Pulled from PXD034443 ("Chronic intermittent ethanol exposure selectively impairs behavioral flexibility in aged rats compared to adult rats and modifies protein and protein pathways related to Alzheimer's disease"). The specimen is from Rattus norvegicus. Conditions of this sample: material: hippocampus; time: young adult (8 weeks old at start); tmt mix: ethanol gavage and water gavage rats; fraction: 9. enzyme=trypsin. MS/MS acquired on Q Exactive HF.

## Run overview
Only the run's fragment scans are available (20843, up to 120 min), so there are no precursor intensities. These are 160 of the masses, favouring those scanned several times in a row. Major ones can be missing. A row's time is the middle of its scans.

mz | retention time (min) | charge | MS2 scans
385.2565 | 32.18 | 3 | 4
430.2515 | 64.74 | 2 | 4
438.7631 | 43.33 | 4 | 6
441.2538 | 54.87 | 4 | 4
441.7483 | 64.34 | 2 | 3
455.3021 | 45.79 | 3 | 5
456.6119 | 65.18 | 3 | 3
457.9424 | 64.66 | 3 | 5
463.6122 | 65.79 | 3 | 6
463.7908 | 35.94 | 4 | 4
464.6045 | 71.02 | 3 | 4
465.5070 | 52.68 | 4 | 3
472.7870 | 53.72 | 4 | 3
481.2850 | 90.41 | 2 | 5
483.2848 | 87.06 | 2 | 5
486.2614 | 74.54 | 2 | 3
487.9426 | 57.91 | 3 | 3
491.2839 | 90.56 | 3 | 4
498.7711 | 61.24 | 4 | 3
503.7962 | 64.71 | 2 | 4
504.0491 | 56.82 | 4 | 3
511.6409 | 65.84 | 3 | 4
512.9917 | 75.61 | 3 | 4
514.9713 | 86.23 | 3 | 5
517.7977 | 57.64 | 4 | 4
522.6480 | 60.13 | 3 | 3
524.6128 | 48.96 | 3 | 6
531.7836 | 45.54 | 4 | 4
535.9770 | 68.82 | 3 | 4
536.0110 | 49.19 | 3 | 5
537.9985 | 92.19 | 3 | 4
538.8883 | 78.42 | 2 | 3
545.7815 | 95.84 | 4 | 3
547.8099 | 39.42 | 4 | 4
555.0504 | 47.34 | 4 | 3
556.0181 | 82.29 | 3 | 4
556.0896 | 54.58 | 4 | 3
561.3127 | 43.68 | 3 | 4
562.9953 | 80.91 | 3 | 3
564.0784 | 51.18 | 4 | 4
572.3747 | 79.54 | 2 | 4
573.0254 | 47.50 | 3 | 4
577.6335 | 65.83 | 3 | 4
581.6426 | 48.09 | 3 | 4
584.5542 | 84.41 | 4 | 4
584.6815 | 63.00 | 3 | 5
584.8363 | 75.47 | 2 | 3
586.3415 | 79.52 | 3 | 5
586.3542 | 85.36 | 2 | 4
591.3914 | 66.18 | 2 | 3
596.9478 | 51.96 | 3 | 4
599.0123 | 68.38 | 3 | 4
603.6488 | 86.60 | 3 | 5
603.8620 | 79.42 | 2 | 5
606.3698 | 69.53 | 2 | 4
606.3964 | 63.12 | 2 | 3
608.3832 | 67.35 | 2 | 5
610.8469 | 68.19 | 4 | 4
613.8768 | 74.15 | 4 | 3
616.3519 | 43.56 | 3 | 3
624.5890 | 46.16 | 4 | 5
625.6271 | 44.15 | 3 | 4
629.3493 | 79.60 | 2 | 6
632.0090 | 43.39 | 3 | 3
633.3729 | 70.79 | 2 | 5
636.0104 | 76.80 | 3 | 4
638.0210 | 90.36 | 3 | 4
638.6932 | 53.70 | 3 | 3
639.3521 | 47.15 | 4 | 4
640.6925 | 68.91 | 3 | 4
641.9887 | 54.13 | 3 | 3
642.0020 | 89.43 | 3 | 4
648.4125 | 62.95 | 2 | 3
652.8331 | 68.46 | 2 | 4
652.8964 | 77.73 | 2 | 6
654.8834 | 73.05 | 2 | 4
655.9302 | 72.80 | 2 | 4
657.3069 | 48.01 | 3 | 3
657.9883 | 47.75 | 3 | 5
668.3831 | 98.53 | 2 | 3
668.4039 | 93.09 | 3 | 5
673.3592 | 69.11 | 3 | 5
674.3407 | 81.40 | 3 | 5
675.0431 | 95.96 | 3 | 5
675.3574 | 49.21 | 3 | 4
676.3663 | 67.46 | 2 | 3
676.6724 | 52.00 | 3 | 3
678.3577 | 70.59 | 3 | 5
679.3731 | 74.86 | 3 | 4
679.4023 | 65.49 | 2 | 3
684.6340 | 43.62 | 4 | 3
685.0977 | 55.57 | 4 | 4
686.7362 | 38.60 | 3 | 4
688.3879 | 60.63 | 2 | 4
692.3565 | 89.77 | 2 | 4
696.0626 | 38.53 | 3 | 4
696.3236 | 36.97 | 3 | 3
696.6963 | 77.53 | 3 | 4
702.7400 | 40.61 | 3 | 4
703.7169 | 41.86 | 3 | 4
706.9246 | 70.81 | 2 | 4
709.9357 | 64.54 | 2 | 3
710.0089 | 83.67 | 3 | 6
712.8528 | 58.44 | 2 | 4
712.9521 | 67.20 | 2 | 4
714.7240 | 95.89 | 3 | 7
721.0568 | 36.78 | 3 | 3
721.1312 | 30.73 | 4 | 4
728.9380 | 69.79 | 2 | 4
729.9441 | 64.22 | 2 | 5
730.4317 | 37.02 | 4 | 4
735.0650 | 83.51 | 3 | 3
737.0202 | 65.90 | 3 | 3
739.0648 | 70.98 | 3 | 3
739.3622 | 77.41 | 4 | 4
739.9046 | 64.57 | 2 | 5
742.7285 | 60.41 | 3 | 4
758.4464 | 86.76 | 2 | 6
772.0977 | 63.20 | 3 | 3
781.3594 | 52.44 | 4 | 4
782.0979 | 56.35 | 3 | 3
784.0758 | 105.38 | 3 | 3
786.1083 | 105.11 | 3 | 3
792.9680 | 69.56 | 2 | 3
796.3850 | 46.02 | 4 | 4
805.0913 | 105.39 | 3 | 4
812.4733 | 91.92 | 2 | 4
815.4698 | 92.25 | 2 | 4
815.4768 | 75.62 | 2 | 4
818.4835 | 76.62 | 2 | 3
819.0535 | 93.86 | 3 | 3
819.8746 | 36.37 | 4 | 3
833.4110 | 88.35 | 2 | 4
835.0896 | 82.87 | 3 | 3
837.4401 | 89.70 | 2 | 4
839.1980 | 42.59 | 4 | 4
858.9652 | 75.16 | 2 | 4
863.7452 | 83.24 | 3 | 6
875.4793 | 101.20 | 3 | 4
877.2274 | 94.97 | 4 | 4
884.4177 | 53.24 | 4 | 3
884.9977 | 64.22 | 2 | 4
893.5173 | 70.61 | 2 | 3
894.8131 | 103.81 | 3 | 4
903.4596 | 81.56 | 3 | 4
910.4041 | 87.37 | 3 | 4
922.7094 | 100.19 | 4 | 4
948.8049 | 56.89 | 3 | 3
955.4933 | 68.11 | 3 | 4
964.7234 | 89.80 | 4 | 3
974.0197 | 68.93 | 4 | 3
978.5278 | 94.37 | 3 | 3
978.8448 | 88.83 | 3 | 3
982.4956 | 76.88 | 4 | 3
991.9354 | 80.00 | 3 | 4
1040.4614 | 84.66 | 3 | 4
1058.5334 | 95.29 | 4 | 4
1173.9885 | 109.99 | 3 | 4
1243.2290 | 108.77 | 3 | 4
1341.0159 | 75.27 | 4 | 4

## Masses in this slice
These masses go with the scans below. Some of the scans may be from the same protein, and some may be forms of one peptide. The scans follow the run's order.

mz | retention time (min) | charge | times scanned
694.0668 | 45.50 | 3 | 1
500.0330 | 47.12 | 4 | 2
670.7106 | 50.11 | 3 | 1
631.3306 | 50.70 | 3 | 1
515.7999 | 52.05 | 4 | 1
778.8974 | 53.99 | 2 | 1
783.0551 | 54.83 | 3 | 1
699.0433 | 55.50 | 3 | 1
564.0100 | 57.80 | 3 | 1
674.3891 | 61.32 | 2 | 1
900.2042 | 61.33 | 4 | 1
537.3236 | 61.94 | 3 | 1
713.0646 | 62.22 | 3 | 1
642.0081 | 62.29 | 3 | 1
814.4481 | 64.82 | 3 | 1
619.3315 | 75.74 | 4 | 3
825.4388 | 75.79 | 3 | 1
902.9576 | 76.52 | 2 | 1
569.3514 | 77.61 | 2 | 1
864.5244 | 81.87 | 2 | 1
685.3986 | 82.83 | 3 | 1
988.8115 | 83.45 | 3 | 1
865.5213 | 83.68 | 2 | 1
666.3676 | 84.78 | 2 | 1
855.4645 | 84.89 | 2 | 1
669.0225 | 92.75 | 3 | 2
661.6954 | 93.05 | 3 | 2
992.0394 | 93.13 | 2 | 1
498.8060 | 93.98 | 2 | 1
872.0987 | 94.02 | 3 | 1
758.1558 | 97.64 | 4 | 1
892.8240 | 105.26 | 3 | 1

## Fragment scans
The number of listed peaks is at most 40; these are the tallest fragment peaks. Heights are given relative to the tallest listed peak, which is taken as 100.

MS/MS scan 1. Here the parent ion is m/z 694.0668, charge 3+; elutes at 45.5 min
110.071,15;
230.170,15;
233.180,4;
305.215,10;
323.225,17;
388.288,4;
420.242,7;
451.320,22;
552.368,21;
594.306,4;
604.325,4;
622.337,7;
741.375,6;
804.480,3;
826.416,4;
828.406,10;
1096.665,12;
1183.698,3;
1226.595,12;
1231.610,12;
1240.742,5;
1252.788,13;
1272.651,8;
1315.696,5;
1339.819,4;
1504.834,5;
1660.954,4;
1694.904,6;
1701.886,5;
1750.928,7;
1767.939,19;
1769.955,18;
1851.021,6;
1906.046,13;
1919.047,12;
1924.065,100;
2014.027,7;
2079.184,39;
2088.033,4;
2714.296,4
Candidate sequences:
  (+304.21)-DSSFSPNTGK(+304.21)K(+304.21) [0.85]
Peak assignments:
mz,ion
305.22,tag ion
420.24,b1
451.32,y1
594.31,b3
741.38,b4
828.41,b5
1252.79,y6
1339.82,y7
1660.95,y10

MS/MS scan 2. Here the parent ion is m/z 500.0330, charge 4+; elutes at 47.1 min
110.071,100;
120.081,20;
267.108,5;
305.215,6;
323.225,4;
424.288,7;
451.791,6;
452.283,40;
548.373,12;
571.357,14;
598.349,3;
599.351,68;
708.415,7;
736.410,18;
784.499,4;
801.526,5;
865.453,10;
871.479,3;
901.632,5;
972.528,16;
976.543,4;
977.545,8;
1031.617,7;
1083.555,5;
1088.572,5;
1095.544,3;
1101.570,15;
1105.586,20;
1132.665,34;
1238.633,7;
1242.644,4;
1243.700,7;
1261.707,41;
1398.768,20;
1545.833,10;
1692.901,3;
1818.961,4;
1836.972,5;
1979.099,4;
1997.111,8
Candidate sequences:
  (+304.21)-FFHETETPRPK(+304.21) [0.99]
Peak assignments:
mz,ion
110.07,immonium H
120.08,immonium F
267.11,int. HE
305.22,tag ion
424.29,a1
451.79,y5(2+)
452.28,b1
548.37,y2
571.36,a2
599.35,b2
708.42,a3
736.41,b3
784.50,y4-NH3
801.53,y4
865.45,b4
1031.62,y6
1095.54,b6
1132.67,y7
1243.70,y8-H2O
1261.71,y8
1398.77,y9
1545.83,y10
1997.11,precursor

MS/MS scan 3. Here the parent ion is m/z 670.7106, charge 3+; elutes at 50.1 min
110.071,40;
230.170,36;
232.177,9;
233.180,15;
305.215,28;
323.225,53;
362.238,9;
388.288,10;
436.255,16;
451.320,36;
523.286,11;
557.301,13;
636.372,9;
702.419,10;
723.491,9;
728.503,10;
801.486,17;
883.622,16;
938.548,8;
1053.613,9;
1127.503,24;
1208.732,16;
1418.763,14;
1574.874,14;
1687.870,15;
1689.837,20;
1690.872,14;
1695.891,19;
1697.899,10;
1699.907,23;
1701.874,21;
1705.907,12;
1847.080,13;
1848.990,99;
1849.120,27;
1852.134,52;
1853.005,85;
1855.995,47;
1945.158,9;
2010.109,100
Candidate sequences:
  (+304.21)-MSIC(+57.02)SEDK(+304.21)K(+304.21) [0.90]
Peak assignments:
mz,ion
305.22,tag ion
436.26,b1
451.32,y1
523.29,b2
636.37,b3
883.62,y2
1127.50,b7
1574.87,y8
2010.11,precursor

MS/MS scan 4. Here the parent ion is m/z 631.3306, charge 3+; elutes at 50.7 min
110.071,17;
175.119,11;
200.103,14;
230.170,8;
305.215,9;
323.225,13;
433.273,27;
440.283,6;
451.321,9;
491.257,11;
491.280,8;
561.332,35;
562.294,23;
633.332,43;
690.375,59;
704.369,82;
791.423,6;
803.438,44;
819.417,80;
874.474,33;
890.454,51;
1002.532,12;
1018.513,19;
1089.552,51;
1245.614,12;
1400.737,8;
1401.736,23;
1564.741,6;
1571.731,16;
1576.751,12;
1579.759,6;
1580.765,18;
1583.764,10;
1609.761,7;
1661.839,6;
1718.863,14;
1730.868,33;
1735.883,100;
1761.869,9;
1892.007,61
Candidate sequences:
  (+304.21)-QQEEAQAVAAASAASR [0.99]
Peak assignments:
mz,ion
175.12,y1
200.10,int. AQ
305.22,tag ion
433.27,b1
491.26,y5
561.33,b2
562.29,y6
633.33,y7
690.38,b3
704.37,y8
791.42,a4
803.44,y9
819.42,b4
874.47,y10
890.45,b5
1002.53,y11
1018.51,b6
1089.55,b7
1401.74,b11

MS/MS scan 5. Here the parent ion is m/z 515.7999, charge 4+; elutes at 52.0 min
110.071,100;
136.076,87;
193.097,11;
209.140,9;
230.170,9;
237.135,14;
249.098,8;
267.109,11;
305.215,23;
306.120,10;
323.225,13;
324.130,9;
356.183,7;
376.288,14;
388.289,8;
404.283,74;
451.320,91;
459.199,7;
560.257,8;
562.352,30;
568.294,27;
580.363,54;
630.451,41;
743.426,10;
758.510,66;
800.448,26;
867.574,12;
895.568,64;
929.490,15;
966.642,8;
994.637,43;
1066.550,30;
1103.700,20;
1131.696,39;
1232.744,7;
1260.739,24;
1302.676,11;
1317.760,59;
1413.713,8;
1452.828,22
Candidate sequences:
  (+304.21)-VLLQHVHEGYEK(+304.21) [0.99]
Peak assignments:
mz,ion
110.07,immonium H
136.08,immonium Y
209.14,int. HV-CO
237.14,int. HV
249.10,int. HE-H2O
267.11,int. HE
305.22,tag ion
306.12,int. HEG-H2O
324.13,int. HEG
376.29,a1
404.28,b1
451.32,y1
562.35,y2-H2O
580.36,y2
630.45,b3
743.43,y3
758.51,b4
800.45,y4
867.57,a5
895.57,b5
929.49,y5
966.64,a6
994.64,b6
1066.55,y6
1103.70,a7
1131.70,b7
1232.74,a8
1260.74,b8
1302.68,y8
1317.76,b9
1413.71,y9-NH3

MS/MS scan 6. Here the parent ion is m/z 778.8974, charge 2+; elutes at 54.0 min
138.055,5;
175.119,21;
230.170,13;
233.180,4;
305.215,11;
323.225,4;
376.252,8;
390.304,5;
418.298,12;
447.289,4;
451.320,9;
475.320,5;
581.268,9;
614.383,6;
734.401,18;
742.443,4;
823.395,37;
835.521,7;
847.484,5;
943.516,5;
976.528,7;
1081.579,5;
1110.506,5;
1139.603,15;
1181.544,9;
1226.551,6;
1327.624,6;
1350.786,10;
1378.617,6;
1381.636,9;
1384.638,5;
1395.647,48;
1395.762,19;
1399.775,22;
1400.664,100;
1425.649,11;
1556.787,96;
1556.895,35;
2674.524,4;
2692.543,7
Candidate sequences:
  (+304.21)-AATADLEQYDR [0.99]
Peak assignments:
mz,ion
175.12,y1
305.22,tag ion
376.25,b1
447.29,b2
581.27,y4
734.40,b5
823.40,y6
847.48,b6
976.53,b7
1110.51,y9
1181.54,y10
1556.79,precursor

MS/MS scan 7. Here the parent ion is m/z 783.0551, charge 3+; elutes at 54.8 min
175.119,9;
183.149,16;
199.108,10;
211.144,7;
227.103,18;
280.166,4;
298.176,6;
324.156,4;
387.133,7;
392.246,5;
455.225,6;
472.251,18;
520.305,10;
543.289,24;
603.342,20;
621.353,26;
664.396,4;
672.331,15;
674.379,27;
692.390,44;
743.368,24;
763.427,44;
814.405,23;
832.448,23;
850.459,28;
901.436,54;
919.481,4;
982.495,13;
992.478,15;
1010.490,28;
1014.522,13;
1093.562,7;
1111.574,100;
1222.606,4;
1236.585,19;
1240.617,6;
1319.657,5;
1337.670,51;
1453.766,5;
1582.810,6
Candidate sequences:
  (+304.21)-SQTAASC(+57.02)PEPLSAAEAPAER [0.99]
Peak assignments:
mz,ion
175.12,y1
183.15,int. PL-CO
199.11,int. PE-CO
211.14,int. PL
227.10,int. PE
280.17,int. PLS-H2O
298.18,int. PLS
324.16,int. PEP
387.13,int. C(+57.02)PE
392.25,b1
455.23,y4-NH3
472.25,y4
520.31,b2
543.29,y5
603.34,b3-H2O
621.35,b3
664.40,a4
672.33,y6
674.38,b4-H2O
692.39,b4
743.37,y7
763.43,b5
814.41,y8
832.45,b6-H2O
850.46,b6
901.44,y9
982.50,a7
992.48,b7-H2O
1010.49,b7
1014.52,y10
1093.56,y11-H2O
1111.57,y11
1222.61,y12-H2O
1236.59,b9
1240.62,y12
1319.66,y13-H2O
1337.67,y13

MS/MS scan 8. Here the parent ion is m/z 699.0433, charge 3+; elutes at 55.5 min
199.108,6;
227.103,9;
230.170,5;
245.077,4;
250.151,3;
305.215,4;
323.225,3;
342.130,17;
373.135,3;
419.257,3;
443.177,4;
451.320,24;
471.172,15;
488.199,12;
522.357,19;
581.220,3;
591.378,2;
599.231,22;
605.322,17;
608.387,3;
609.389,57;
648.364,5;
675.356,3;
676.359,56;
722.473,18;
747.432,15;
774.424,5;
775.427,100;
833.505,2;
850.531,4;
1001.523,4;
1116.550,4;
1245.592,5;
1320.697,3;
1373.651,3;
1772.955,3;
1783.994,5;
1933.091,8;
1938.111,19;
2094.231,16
Candidate sequences:
  (+304.21)-NGEAVPEDEQISAK(+304.21) [0.99]
Peak assignments:
mz,ion
199.11,int. PE-CO
227.10,int. PE
245.08,int. ED
305.22,tag ion
342.13,int. PED
373.14,int. DEQ
419.26,b1
451.32,y1
471.17,int. PEDE
522.36,y2
591.38,y3-H2O
599.23,int. PEDEQ
605.32,b3
609.39,y3
648.36,a4
676.36,b4
722.47,y4
747.43,a5
775.43,b5
833.51,y5-NH3
850.53,y5
1001.52,b7
1116.55,b8
1245.59,b9
1320.70,y9
1373.65,b10

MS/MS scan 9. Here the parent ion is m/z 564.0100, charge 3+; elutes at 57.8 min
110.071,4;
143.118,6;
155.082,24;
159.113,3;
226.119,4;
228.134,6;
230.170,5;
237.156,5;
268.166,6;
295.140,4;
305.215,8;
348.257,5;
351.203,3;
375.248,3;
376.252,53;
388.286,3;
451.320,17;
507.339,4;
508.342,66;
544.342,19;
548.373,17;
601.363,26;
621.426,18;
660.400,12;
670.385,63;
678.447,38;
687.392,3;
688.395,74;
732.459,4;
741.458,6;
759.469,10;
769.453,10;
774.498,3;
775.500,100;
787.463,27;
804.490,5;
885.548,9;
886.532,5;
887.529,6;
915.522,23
Candidate sequences:
  (+304.21)-APAGSVQPGLGK(+304.21) [0.99]
Peak assignments:
mz,ion
155.08,int. PG
226.12,int. QP
228.13,int. VQ
268.17,int. PGL
305.22,tag ion
348.26,a1
376.25,b1
451.32,y1
508.34,y2
544.34,b3
601.36,b4
621.43,y3
660.40,a5
670.39,b5-H2O
678.45,y4
688.40,b5
759.47,a6
769.45,b6-H2O
775.50,y5
787.46,b6
886.53,y6-NH3
887.53,a7
915.52,b7

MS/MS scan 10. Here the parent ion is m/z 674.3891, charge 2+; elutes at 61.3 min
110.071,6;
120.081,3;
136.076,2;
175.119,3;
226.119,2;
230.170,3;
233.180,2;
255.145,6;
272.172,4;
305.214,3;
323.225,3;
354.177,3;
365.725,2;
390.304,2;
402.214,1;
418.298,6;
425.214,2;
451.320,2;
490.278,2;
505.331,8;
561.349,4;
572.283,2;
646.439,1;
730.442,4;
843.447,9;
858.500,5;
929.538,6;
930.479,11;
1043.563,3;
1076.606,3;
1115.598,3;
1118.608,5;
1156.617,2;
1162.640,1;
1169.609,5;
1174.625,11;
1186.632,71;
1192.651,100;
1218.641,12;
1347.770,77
Candidate sequences:
  (+304.21)-LSPQQAFPR [0.99]
Peak assignments:
mz,ion
120.08,immonium F
175.12,y1
255.15,y2-NH3
272.17,y2
305.21,tag ion
390.30,a1
402.21,y3-NH3
418.30,b1
490.28,y4
505.33,b2
730.44,b4
843.45,y7
858.50,b5
929.54,b6
930.48,y8
1076.61,b7
1347.77,precursor

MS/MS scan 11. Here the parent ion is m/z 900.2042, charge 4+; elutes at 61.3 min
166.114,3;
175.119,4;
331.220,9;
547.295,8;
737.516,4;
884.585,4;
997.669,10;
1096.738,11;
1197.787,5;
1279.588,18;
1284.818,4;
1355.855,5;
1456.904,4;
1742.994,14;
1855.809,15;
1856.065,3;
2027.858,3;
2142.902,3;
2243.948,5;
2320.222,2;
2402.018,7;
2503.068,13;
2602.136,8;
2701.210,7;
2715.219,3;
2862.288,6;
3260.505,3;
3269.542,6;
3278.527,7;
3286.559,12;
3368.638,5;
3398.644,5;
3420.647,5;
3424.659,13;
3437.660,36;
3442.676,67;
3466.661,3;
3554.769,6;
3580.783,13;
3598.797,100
Candidate sequences:
  (+304.21)-K(+304.21)FLVTSATNGDITC(+57.02)SDTTGTQEDTDRR [0.99]
Peak assignments:
mz,ion
166.11,y2(2+)
175.12,y1
331.22,y2
547.30,y4
737.52,b1
884.59,b2
997.67,b3
1096.74,b4
1197.79,b5
1279.59,y11
1284.82,b6
1355.86,b7
1456.90,b8
1742.99,b11
1855.81,y16
1856.07,b12
2027.86,y18

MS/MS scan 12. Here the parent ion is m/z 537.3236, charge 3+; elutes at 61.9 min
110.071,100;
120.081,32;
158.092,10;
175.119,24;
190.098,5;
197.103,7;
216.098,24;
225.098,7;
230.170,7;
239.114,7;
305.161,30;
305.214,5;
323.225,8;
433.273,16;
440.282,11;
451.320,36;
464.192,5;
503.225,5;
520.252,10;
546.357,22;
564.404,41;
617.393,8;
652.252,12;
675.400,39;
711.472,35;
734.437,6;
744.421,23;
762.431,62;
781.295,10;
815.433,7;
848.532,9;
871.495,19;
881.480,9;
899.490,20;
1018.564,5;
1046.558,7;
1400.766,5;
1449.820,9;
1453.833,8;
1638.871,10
Candidate sequences:
  (+304.21)-GALESHFLK(+304.21) [0.99]
Peak assignments:
mz,ion
110.07,immonium H
120.08,immonium F
197.10,int. SH-CO
225.10,int. SH
305.21,tag ion
433.27,b2
451.32,y1
546.36,b3
564.40,y2
675.40,b4
711.47,y3
734.44,a5
744.42,b5-H2O
762.43,b5
848.53,y4
871.50,a6
881.48,b6-H2O
899.49,b6
1018.56,a7
1046.56,b7

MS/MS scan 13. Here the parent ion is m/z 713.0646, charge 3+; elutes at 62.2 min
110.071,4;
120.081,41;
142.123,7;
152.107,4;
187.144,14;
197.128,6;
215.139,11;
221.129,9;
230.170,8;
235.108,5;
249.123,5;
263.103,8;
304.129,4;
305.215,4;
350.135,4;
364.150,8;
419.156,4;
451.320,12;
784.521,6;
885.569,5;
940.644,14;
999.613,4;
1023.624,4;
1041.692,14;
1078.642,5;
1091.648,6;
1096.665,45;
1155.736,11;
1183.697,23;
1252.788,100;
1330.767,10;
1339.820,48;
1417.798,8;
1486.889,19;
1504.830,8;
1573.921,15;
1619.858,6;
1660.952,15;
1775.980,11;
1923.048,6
Against scan 1, this peptide measures about 56.99 Da heavier. Shared peaks include scan 1's y1, y6, y7 and y10.
Candidate sequences:
  LTFDSSFSPNTGK(+304.21)K(+304.21) [0.99]
Peak assignments:
mz,ion
120.08,immonium F
187.14,a2
197.13,b2-H2O
215.14,b2
221.13,int. TF-CO
235.11,int. SF
249.12,int. TF
263.10,int. FD
305.22,tag ion
350.14,int. FDS
364.15,int. TFD
451.32,y1
940.64,y3
1041.69,y4
1155.74,y5
1252.79,y6
1339.82,y7
1486.89,y8
1573.92,y9
1660.95,y10
1775.98,y11
1923.05,y12

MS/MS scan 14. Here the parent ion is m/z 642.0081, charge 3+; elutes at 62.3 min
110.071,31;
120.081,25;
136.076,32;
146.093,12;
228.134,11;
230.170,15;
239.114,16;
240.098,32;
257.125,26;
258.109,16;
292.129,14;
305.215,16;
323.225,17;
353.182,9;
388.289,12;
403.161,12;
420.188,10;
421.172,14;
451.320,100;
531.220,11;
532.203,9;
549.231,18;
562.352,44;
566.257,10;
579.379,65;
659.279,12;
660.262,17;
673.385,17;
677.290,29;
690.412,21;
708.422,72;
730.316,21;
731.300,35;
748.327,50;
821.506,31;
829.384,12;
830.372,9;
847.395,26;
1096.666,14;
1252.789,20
Candidate sequences:
  QEYQQAVQQLEQK(+304.21) [0.99]
Peak assignments:
mz,ion
136.08,immonium Y
228.13,int. VQ
240.10,b2-H2O
257.13,int. QQ
258.11,b2
292.13,int. YQ
305.22,tag ion
403.16,b3-H2O
420.19,int. YQQ
421.17,b3
451.32,y1
531.22,b4-H2O
532.20,b4-NH3
549.23,b4
562.35,y2-NH3
579.38,y2
659.28,b5-H2O
660.26,b5-NH3
677.29,b5
690.41,y3-H2O
708.42,y3
730.32,b6-H2O
731.30,b6-NH3
748.33,b6
821.51,y4
829.38,b7-H2O
830.37,b7-NH3
847.40,b7

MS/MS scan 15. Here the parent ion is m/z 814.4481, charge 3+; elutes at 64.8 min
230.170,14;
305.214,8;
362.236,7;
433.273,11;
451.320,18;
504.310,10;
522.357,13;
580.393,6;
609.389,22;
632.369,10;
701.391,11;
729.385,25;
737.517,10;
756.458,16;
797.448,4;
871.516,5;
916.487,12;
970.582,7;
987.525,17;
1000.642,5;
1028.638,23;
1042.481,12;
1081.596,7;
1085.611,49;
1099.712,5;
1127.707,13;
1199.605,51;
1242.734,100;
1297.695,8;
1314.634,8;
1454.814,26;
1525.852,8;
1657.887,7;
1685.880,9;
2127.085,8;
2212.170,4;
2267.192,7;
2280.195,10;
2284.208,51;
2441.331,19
Candidate sequences:
  (+304.21)-K(+304.21)YQVDPDAC(+57.02)FSAK(+304.21) [0.99]
Peak assignments:
mz,ion
305.21,tag ion
451.32,y1
522.36,y2
609.39,y3
737.52,b1
756.46,y4
916.49,y5
987.53,y6
1000.64,a3
1028.64,b3
1099.71,a4
1127.71,b4
1199.61,y8
1242.73,b5
1314.63,y9
1454.81,b7
1525.85,b8
1657.89,a9
1685.88,b9
2441.33,precursor

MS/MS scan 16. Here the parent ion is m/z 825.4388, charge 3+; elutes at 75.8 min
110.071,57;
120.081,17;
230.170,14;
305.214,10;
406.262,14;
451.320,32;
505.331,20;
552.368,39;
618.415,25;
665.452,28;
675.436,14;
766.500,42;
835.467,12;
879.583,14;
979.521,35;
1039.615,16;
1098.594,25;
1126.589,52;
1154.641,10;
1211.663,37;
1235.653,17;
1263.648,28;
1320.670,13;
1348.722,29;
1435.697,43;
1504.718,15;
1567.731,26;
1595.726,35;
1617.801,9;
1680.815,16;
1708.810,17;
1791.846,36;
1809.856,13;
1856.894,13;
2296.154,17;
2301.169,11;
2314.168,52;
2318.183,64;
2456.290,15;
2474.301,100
Candidate sequences:
  (+304.21)-TVIGC(+57.02)SGFHGDC(+57.02)LTLTK(+304.21) [0.99]
Peak assignments:
mz,ion
110.07,immonium H
120.08,immonium F
305.21,tag ion
406.26,b1
451.32,y1
505.33,b2
552.37,y2
618.42,b3
665.45,y3
675.44,b4
766.50,y4
835.47,b5
879.58,y5
979.52,b7
1039.62,y6
1098.59,a8
1126.59,b8
1154.64,y7
1211.66,y8
1235.65,a9
1263.65,b9
1320.67,b10
1348.72,y9
1435.70,b11
1567.73,a12
1595.73,b12
1680.82,a13
1708.81,b13
1791.85,b14-H2O
1809.86,b14
1856.89,y14
2474.30,precursor

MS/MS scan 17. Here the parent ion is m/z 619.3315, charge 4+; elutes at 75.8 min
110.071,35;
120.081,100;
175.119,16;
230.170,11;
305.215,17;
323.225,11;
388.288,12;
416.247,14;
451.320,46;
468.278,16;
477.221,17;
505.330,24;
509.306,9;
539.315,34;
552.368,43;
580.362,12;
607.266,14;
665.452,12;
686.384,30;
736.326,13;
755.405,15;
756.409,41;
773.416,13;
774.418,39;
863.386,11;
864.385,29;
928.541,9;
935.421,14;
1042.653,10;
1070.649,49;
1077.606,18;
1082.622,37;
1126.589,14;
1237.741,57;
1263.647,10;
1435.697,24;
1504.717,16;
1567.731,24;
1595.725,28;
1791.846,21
Same neutral mass as scan 16, at another charge and at about the same time. Recurring here: scan 16's b2, b8, b9, b11, b12, y1, y2 and y3.
Candidate sequences:
  (+304.21)-TVIGC(+57.02)SGFHGDC(+57.02)LTLTK(+304.21) [0.99]
Peak assignments:
mz,ion
110.07,immonium H
120.08,immonium F
305.22,tag ion
451.32,y1
505.33,b2
552.37,y2
665.45,y3
1126.59,b8
1263.65,b9
1435.70,b11
1567.73,a12
1595.73,b12
1791.85,b14-H2O

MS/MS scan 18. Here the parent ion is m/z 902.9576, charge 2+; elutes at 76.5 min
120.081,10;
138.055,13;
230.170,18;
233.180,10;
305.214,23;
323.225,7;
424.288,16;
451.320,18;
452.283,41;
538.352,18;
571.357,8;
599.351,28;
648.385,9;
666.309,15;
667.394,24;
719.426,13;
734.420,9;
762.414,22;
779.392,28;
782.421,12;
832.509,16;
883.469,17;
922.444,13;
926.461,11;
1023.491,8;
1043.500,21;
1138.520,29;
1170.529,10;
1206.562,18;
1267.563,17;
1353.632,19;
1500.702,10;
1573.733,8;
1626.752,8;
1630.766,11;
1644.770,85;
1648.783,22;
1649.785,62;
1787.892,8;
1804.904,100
Candidate sequences:
  (+304.21)-FFYC(+57.02)TDESK(+304.21) [0.99]
Peak assignments:
mz,ion
120.08,immonium F
305.21,tag ion
424.29,a1
451.32,y1
452.28,b1
538.35,y2
571.36,a2
599.35,b2
667.39,y3
734.42,a3
762.41,b3
782.42,y4
883.47,y5
922.44,b4
1023.49,b5
1043.50,y6
1138.52,b6
1206.56,y7
1267.56,b7
1353.63,y8
1804.90,precursor

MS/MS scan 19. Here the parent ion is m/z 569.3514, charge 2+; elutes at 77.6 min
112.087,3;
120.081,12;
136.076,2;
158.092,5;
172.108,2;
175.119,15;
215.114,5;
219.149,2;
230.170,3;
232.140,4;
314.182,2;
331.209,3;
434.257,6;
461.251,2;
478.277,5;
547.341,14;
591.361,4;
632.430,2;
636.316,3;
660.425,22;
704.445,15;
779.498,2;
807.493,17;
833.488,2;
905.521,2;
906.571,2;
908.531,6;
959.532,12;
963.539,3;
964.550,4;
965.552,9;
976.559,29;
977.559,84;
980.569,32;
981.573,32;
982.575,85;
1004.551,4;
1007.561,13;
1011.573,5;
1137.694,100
Candidate sequences:
  (+304.21)-ELIFVGR [0.99]
Peak assignments:
mz,ion
112.09,immonium R-NH3
120.08,immonium F
158.09,y1-NH3
175.12,y1
215.11,y2-NH3
232.14,y2
314.18,y3-NH3
331.21,y3
434.26,b1
461.25,y4-NH3
478.28,y4
547.34,b2
591.36,y5
632.43,a3
660.43,b3
704.45,y6
779.50,a4
807.49,b4
1137.69,precursor

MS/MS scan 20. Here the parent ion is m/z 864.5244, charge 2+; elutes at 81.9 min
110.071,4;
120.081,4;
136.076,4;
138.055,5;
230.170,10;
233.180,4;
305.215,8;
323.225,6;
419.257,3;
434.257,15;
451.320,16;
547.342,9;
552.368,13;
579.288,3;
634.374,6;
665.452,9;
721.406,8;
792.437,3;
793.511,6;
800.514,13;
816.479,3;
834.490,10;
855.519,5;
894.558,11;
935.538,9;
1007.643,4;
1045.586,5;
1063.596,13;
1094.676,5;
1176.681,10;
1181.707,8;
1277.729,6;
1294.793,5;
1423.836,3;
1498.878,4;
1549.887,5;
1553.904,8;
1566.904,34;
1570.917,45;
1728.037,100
Candidate sequences:
  (+304.21)-EISSLTQLTK(+304.21) [0.99]
Peak assignments:
mz,ion
305.22,tag ion
434.26,b1
451.32,y1
547.34,b2
552.37,y2
634.37,b3
665.45,y3
721.41,b4
793.51,y4
816.48,b5-H2O
834.49,b5
855.52,precursor-H2O(2+)
894.56,y5
935.54,b6
1007.64,y6
1045.59,b7-H2O
1063.60,b7
1094.68,y7
1176.68,b8
1181.71,y8
1277.73,b9
1294.79,y9
1728.04,precursor

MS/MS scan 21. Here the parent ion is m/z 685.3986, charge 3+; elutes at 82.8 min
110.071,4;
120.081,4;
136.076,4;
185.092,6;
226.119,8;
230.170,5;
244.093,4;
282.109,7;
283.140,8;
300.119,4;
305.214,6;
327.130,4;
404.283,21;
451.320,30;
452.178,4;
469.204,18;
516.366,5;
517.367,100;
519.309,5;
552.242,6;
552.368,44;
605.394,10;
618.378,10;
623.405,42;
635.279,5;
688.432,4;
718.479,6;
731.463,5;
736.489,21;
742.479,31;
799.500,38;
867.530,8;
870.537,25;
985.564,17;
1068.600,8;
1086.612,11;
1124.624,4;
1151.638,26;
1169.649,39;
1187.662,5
Candidate sequences:
  (+304.21)-VIPQGADTTMLATK(+304.21) [0.99]
Peak assignments:
mz,ion
226.12,int. PQ
244.09,int. GAD
283.14,int. PQG
305.21,tag ion
404.28,b1
451.32,y1
469.20,int. PQGAD
517.37,b2
552.37,y2
605.39,y3-H2O
623.41,y3
718.48,y4-H2O
736.49,y4
742.48,b4
799.50,b5
867.53,y5
870.54,b6
985.56,b7
1068.60,b8-H2O
1086.61,b8
1169.65,b9-H2O
1187.66,b9

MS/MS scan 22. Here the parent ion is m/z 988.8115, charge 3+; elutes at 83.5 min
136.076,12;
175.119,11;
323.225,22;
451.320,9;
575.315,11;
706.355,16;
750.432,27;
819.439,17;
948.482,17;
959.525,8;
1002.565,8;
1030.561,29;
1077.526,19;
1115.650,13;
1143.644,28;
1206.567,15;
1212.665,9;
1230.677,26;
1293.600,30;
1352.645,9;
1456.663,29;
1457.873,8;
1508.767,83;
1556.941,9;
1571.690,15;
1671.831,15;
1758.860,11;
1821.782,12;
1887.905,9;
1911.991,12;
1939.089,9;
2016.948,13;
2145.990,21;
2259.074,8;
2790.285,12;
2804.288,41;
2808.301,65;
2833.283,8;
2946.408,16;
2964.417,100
Candidate sequences:
  (+304.21)-RPEGQSAISYDYSEEELMASIER [0.99]
Peak assignments:
mz,ion
136.08,immonium Y
175.12,y1
575.32,y5
706.36,y6
819.44,y7
948.48,y8
959.53,b6
1002.57,a7
1030.56,b7
1077.53,y9
1115.65,a8
1143.64,b8
1206.57,y10
1212.67,b9-H2O
1230.68,b9
1293.60,y11
1456.66,y12
1508.77,b11
1571.69,y13
1671.83,b12
1758.86,b13
1821.78,y15
1887.91,b14
2016.95,b15
2145.99,b16
2259.07,b17
2964.42,precursor

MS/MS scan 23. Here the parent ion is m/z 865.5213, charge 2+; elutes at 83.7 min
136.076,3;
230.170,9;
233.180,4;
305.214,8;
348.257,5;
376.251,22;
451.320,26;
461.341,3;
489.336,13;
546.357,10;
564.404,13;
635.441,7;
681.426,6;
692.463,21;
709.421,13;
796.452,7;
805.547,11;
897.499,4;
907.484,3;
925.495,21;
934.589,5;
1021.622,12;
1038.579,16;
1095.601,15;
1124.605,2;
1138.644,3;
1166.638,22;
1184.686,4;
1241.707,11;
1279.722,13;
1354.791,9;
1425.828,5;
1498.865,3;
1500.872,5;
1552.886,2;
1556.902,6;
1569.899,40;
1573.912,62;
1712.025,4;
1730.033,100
Candidate sequences:
  (+304.21)-ALGYSELGAIK(+304.21) [0.99]
Peak assignments:
mz,ion
136.08,immonium Y
305.21,tag ion
348.26,a1
376.25,b1
451.32,y1
461.34,a2
489.34,b2
546.36,b3
564.40,y2
635.44,y3
681.43,a4
692.46,y4
709.42,b4
796.45,b5
805.55,y5
897.50,a6
907.48,b6-H2O
925.50,b6
934.59,y6
1021.62,y7
1038.58,b7
1095.60,b8
1138.64,a9
1166.64,b9
1184.69,y8
1241.71,y9
1279.72,b10
1354.79,y10
1730.03,precursor

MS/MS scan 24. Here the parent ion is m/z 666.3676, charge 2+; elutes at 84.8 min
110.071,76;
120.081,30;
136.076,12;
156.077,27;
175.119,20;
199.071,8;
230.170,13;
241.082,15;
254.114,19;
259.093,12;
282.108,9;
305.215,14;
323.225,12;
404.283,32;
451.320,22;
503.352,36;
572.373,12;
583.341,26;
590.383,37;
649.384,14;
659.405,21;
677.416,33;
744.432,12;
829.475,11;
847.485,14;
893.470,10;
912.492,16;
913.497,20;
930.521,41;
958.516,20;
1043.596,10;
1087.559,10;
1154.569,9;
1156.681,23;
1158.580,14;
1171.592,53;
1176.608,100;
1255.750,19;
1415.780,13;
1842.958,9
Candidate sequences:
  (+304.21)-DSVFASFVR [0.75]
  (+304.21)-DNLLSYFR [0.05]
Peak assignments, assuming the first:
mz,ion
120.08,immonium F
175.12,y1
305.22,tag ion
893.47,b6-H2O
912.49,y8

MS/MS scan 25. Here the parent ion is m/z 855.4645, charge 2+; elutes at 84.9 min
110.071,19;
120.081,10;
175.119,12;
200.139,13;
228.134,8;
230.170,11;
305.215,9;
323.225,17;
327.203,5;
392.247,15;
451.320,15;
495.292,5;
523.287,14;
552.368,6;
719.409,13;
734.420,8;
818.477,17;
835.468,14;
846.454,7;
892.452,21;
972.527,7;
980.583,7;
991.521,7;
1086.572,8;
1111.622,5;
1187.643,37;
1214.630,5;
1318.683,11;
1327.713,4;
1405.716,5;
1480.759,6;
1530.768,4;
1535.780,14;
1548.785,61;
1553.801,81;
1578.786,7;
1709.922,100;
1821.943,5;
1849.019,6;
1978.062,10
Candidate sequences:
  (+304.21)-SMPVVPSFVASER [0.90]
Peak assignments:
mz,ion
120.08,immonium F
175.12,y1
305.22,tag ion
392.25,b1
495.29,a2
523.29,b2
719.41,b4
818.48,b5
846.45,precursor-H2O(2+)
892.45,y8
991.52,y9
1187.64,y11
1318.68,y12
1709.92,precursor

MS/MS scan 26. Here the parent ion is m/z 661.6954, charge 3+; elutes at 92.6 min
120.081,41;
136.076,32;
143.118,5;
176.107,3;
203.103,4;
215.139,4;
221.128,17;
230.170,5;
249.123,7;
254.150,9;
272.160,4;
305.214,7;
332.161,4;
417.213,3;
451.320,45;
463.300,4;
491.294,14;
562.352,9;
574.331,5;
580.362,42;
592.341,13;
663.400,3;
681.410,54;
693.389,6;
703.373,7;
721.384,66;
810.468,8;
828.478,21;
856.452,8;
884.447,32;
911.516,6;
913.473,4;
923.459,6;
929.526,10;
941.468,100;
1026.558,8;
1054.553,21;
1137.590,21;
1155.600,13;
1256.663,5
Candidate sequences:
  (+304.21)-WTEYGLTFTEK(+304.21) [0.99]
Peak assignments:
mz,ion
120.08,immonium F
136.08,immonium Y
215.14,int. LT
221.13,int. TF-CO
249.12,int. TF
254.15,int. GLT-H2O
272.16,int. GLT
305.21,tag ion
451.32,y1
463.30,a1
491.29,b1
562.35,y2-H2O
574.33,b2-H2O
580.36,y2
592.34,b2
663.40,y3-H2O
681.41,y3
693.39,a3
703.37,b3-H2O
721.38,b3
810.47,y4-H2O
828.48,y4
856.45,a4
884.45,b4
911.52,y5-H2O
913.47,a5
923.46,b5-H2O
929.53,y5
941.47,b5
1026.56,a6
1054.55,b6
1137.59,b7-H2O
1155.60,b7

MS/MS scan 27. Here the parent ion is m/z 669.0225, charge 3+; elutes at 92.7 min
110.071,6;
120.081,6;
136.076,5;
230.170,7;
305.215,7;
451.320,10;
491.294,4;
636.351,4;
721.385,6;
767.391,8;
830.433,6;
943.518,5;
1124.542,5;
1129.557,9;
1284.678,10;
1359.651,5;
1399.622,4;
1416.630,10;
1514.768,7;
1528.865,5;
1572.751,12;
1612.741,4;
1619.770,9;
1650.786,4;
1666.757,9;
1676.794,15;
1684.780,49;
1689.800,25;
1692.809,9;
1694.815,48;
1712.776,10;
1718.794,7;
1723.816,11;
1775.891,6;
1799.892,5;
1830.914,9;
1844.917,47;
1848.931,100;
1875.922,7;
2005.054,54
Candidate sequences: unidentified

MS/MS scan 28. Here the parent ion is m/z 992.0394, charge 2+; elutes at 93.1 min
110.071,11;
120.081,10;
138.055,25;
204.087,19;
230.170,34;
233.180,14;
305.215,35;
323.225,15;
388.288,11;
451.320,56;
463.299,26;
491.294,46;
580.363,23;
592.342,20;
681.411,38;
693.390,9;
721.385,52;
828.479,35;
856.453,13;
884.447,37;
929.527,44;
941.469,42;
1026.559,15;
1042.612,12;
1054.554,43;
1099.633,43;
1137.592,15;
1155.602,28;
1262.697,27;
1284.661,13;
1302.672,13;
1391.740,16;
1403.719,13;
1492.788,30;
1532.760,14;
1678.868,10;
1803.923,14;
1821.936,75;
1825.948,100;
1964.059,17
Same neutral mass as scan 26, at another charge. The peaks in common include scan 26's b5, b6, b7, y1, y2, y3, y4 and y5.
Candidate sequences:
  (+304.21)-WTEYGLTFTEK(+304.21) [0.99]
Peak assignments:
mz,ion
120.08,immonium F
305.22,tag ion
451.32,y1
463.30,a1
491.29,b1
580.36,y2
592.34,b2
681.41,y3
693.39,a3
721.39,b3
828.48,y4
856.45,a4
884.45,b4
929.53,y5
941.47,b5
1026.56,a6
1042.61,y6
1054.55,b6
1099.63,y7
1137.59,b7-H2O
1155.60,b7
1262.70,y8
1284.66,b8-H2O
1302.67,b8
1391.74,y9
1403.72,b9
1492.79,y10
1532.76,b10

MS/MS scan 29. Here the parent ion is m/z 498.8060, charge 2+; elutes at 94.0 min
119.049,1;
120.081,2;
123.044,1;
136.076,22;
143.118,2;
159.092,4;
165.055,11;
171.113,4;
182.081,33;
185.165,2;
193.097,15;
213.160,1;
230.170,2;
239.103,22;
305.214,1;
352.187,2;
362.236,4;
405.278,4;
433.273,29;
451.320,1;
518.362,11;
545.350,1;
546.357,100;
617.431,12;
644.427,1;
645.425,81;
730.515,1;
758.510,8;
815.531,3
Candidate sequences:
  (+304.21)-GALVLGY [0.99]
Peak assignments:
mz,ion
136.08,immonium Y
143.12,int. LG-CO
171.11,int. LG
182.08,y1
185.17,int. LV-CO
213.16,int. LV
239.10,y2
305.21,tag ion
352.19,y3
362.24,b1
405.28,a2
433.27,b2
518.36,a3
546.36,b3
617.43,a4
645.43,b4
730.52,a5
758.51,b5
815.53,b6

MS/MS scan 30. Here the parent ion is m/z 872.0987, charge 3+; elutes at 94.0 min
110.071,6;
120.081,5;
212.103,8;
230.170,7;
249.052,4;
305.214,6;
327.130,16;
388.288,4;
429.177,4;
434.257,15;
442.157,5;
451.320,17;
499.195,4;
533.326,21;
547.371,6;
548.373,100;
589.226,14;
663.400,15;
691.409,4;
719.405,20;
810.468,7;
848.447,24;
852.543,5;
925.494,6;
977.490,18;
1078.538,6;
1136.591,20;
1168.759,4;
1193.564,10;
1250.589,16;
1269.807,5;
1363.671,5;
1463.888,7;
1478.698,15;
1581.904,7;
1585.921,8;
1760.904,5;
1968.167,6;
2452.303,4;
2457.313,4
Candidate sequences:
  (+304.21)-EVWEETDGLDPNDFDPK(+304.21) [0.99]
Peak assignments:
mz,ion
120.08,immonium F
212.10,int. PN
305.21,tag ion
327.13,int. DPN
434.26,b1
442.16,int. DPND
451.32,y1
533.33,b2
548.37,y2
589.23,int. PNDFD
663.40,y3
691.41,a3
719.41,b3
810.47,y4
848.45,b4
925.49,y5
977.49,b5
1078.54,b6
1136.59,y7
1193.56,b7
1250.59,b8
1363.67,b9
1478.70,b10

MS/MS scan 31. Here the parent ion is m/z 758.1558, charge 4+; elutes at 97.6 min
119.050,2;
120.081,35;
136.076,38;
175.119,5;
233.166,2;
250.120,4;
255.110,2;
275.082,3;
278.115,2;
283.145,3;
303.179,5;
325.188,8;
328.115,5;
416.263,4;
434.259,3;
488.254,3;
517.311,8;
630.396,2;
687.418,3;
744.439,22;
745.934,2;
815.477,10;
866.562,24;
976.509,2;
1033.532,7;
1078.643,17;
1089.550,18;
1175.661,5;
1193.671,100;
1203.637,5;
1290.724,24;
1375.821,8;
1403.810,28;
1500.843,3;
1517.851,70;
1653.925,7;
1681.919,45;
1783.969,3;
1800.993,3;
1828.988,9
Candidate sequences:
  (+304.21)-EK(+304.21)PDDPLNYFIGGC(+57.02)AGGLTLGAR [0.99]
Peak assignments:
mz,ion
120.08,immonium F
136.08,immonium Y
175.12,y1
250.12,int. NY-CO
275.08,int. GGC(+57.02)
278.12,int. NY
303.18,y3
325.19,int. PLN
328.12,int. PDD
416.26,y4
434.26,b1
488.25,y10(2+)
517.31,y5
630.40,y6
687.42,y7
744.44,y8
815.48,y9
866.56,b2
1078.64,b4
1089.55,y12
1175.66,b5-H2O
1193.67,b5
1290.72,b6
1375.82,a7
1403.81,b7
1517.85,b8

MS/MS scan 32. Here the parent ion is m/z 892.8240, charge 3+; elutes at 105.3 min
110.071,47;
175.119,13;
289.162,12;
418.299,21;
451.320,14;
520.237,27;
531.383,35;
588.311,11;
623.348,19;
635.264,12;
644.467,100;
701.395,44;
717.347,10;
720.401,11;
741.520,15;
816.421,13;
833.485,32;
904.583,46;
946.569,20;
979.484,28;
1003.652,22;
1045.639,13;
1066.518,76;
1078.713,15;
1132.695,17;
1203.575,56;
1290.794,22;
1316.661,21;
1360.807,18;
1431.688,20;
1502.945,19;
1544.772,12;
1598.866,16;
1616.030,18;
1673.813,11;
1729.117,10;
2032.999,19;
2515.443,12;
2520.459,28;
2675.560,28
Candidate sequences:
  (+304.21)-LILPYVELDLHSYDLGIENR [0.99]
Peak assignments:
mz,ion
110.07,immonium H
175.12,y1
289.16,y2
418.30,b1
531.38,b2
588.31,y5
644.47,b3
701.40,y6
717.35,int. PYVELD
741.52,b4
816.42,y7
904.58,b5
979.48,y8
1003.65,b6
1066.52,y9
1132.70,b7
1203.58,y10
1316.66,y11
1360.81,b9
1431.69,y12
1544.77,y13
1673.81,y14
2033.00,y17

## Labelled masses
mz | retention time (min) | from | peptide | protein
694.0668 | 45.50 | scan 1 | (+304.21)-DSSFSPNTGK(+304.21)K(+304.21) | Vdac1
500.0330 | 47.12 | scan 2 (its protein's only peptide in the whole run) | (+304.21)-FFHETETPRPK(+304.21) | Ndufa6 (rests on one peptide)
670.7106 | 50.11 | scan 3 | (+304.21)-MSIC(+57.02)SEDK(+304.21)K(+304.21) | Kidins220
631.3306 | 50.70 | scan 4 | (+304.21)-QQEEAQAVAAASAASR | Scn3a
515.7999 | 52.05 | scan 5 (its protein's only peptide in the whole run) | (+304.21)-VLLQHVHEGYEK(+304.21) | Arih1 (rests on one peptide)
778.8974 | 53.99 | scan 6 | (+304.21)-AATADLEQYDR | Nucb2
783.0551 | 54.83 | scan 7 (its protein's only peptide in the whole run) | (+304.21)-SQTAASC(+57.02)PEPLSAAEAPAER | Tmem229a (rests on one peptide)
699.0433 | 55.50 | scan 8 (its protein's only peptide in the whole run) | (+304.21)-NGEAVPEDEQISAK(+304.21) | Kif5c (rests on one peptide)
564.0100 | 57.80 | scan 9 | (+304.21)-APAGSVQPGLGK(+304.21) | Cep170b
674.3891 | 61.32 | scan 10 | (+304.21)-LSPQQAFPR | Begain
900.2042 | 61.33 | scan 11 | (+304.21)-K(+304.21)FLVTSATNGDITC(+57.02)SDTTGTQEDTDRR | Kidins220
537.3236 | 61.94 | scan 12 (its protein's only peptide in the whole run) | (+304.21)-GALESHFLK(+304.21) | Pou3f1 (or a close relative) (rests on one peptide)
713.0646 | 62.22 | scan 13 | LTFDSSFSPNTGK(+304.21)K(+304.21) | Vdac1
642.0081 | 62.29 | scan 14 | QEYQQAVQQLEQK(+304.21) | Nucb2
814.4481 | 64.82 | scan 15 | (+304.21)-K(+304.21)YQVDPDAC(+57.02)FSAK(+304.21) | Vdac1
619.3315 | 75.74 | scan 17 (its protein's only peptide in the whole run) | (+304.21)-TVIGC(+57.02)SGFHGDC(+57.02)LTLTK(+304.21) | Psmb1 (rests on one peptide)
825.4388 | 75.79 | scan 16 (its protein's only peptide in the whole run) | (+304.21)-TVIGC(+57.02)SGFHGDC(+57.02)LTLTK(+304.21) | Psmb1 (rests on one peptide)
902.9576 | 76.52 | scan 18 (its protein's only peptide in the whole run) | (+304.21)-FFYC(+57.02)TDESK(+304.21) | Cacna1b (rests on one peptide)
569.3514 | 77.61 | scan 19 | (+304.21)-ELIFVGR | Cep170b
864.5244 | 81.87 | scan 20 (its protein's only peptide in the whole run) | (+304.21)-EISSLTQLTK(+304.21) | Golgb1 (rests on one peptide)
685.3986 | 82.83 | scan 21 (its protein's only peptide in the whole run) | (+304.21)-VIPQGADTTMLATK(+304.21) | Nup214 (rests on one peptide)
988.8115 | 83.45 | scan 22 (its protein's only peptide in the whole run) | (+304.21)-RPEGQSAISYDYSEEELMASIER | Cys1 (rests on one peptide)
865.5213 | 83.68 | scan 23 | (+304.21)-ALGYSELGAIK(+304.21) | Scn3a (or a close relative)
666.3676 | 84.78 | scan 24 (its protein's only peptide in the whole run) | (+304.21)-DSVFASFVR (uncertain) | Abcc8, if the peptide is right (rests on one peptide)
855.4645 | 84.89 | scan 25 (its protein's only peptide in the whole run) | (+304.21)-SMPVVPSFVASER | Ttc3 (rests on one peptide)
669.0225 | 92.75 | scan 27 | unlabelled | -
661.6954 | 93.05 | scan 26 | (+304.21)-WTEYGLTFTEK(+304.21) | Vdac1
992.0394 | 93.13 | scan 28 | (+304.21)-WTEYGLTFTEK(+304.21) | Vdac1
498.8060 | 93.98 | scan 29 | (+304.21)-GALVLGY | Vdac1
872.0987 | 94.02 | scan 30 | (+304.21)-EVWEETDGLDPNDFDPK(+304.21) | Nucb2
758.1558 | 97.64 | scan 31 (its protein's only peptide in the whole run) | (+304.21)-EK(+304.21)PDDPLNYFIGGC(+57.02)AGGLTLGAR | Ndufa11 (rests on one peptide)
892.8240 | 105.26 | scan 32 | (+304.21)-LILPYVELDLHSYDLGIENR | Idh1

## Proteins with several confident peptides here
- Scans 1, 13, 15, 26, 28 and 29: 5 peptides of Non-selective voltage-gated ion channel VDAC1 (Vdac1, Q9Z2L0). These scans cover residues 64-74, 97-110, 140-146 and 224-236 of its 283 residues.
- Scans 3 and 11: 2 peptides of Kinase D-interacting substrate of 220 kDa (Kidins220, Q9EQG6). These scans cover residues 854-880 and 1635-1643 of its 1762 residues.
- Scans 4 and 23: 2 peptides of Sodium channel protein type 3 subunit alpha (Scn3a, P08104). These scans cover residues 455-470 and 1242-1252 of its 1951 residues. 1 of the peptides could also come from a close relative.
- Scans 6, 14 and 30: 3 peptides of Nucleobindin-2 (Nucb2, Q9JI85). These scans cover residues 161-171, 231-247 and 387-399 of its 420 residues.
- Scans 9 and 19: 2 peptides of Centrosomal protein 170B (Cep170b, D4A1G8). These scans cover residues 21-27 and 1513-1524 of its 1575 residues.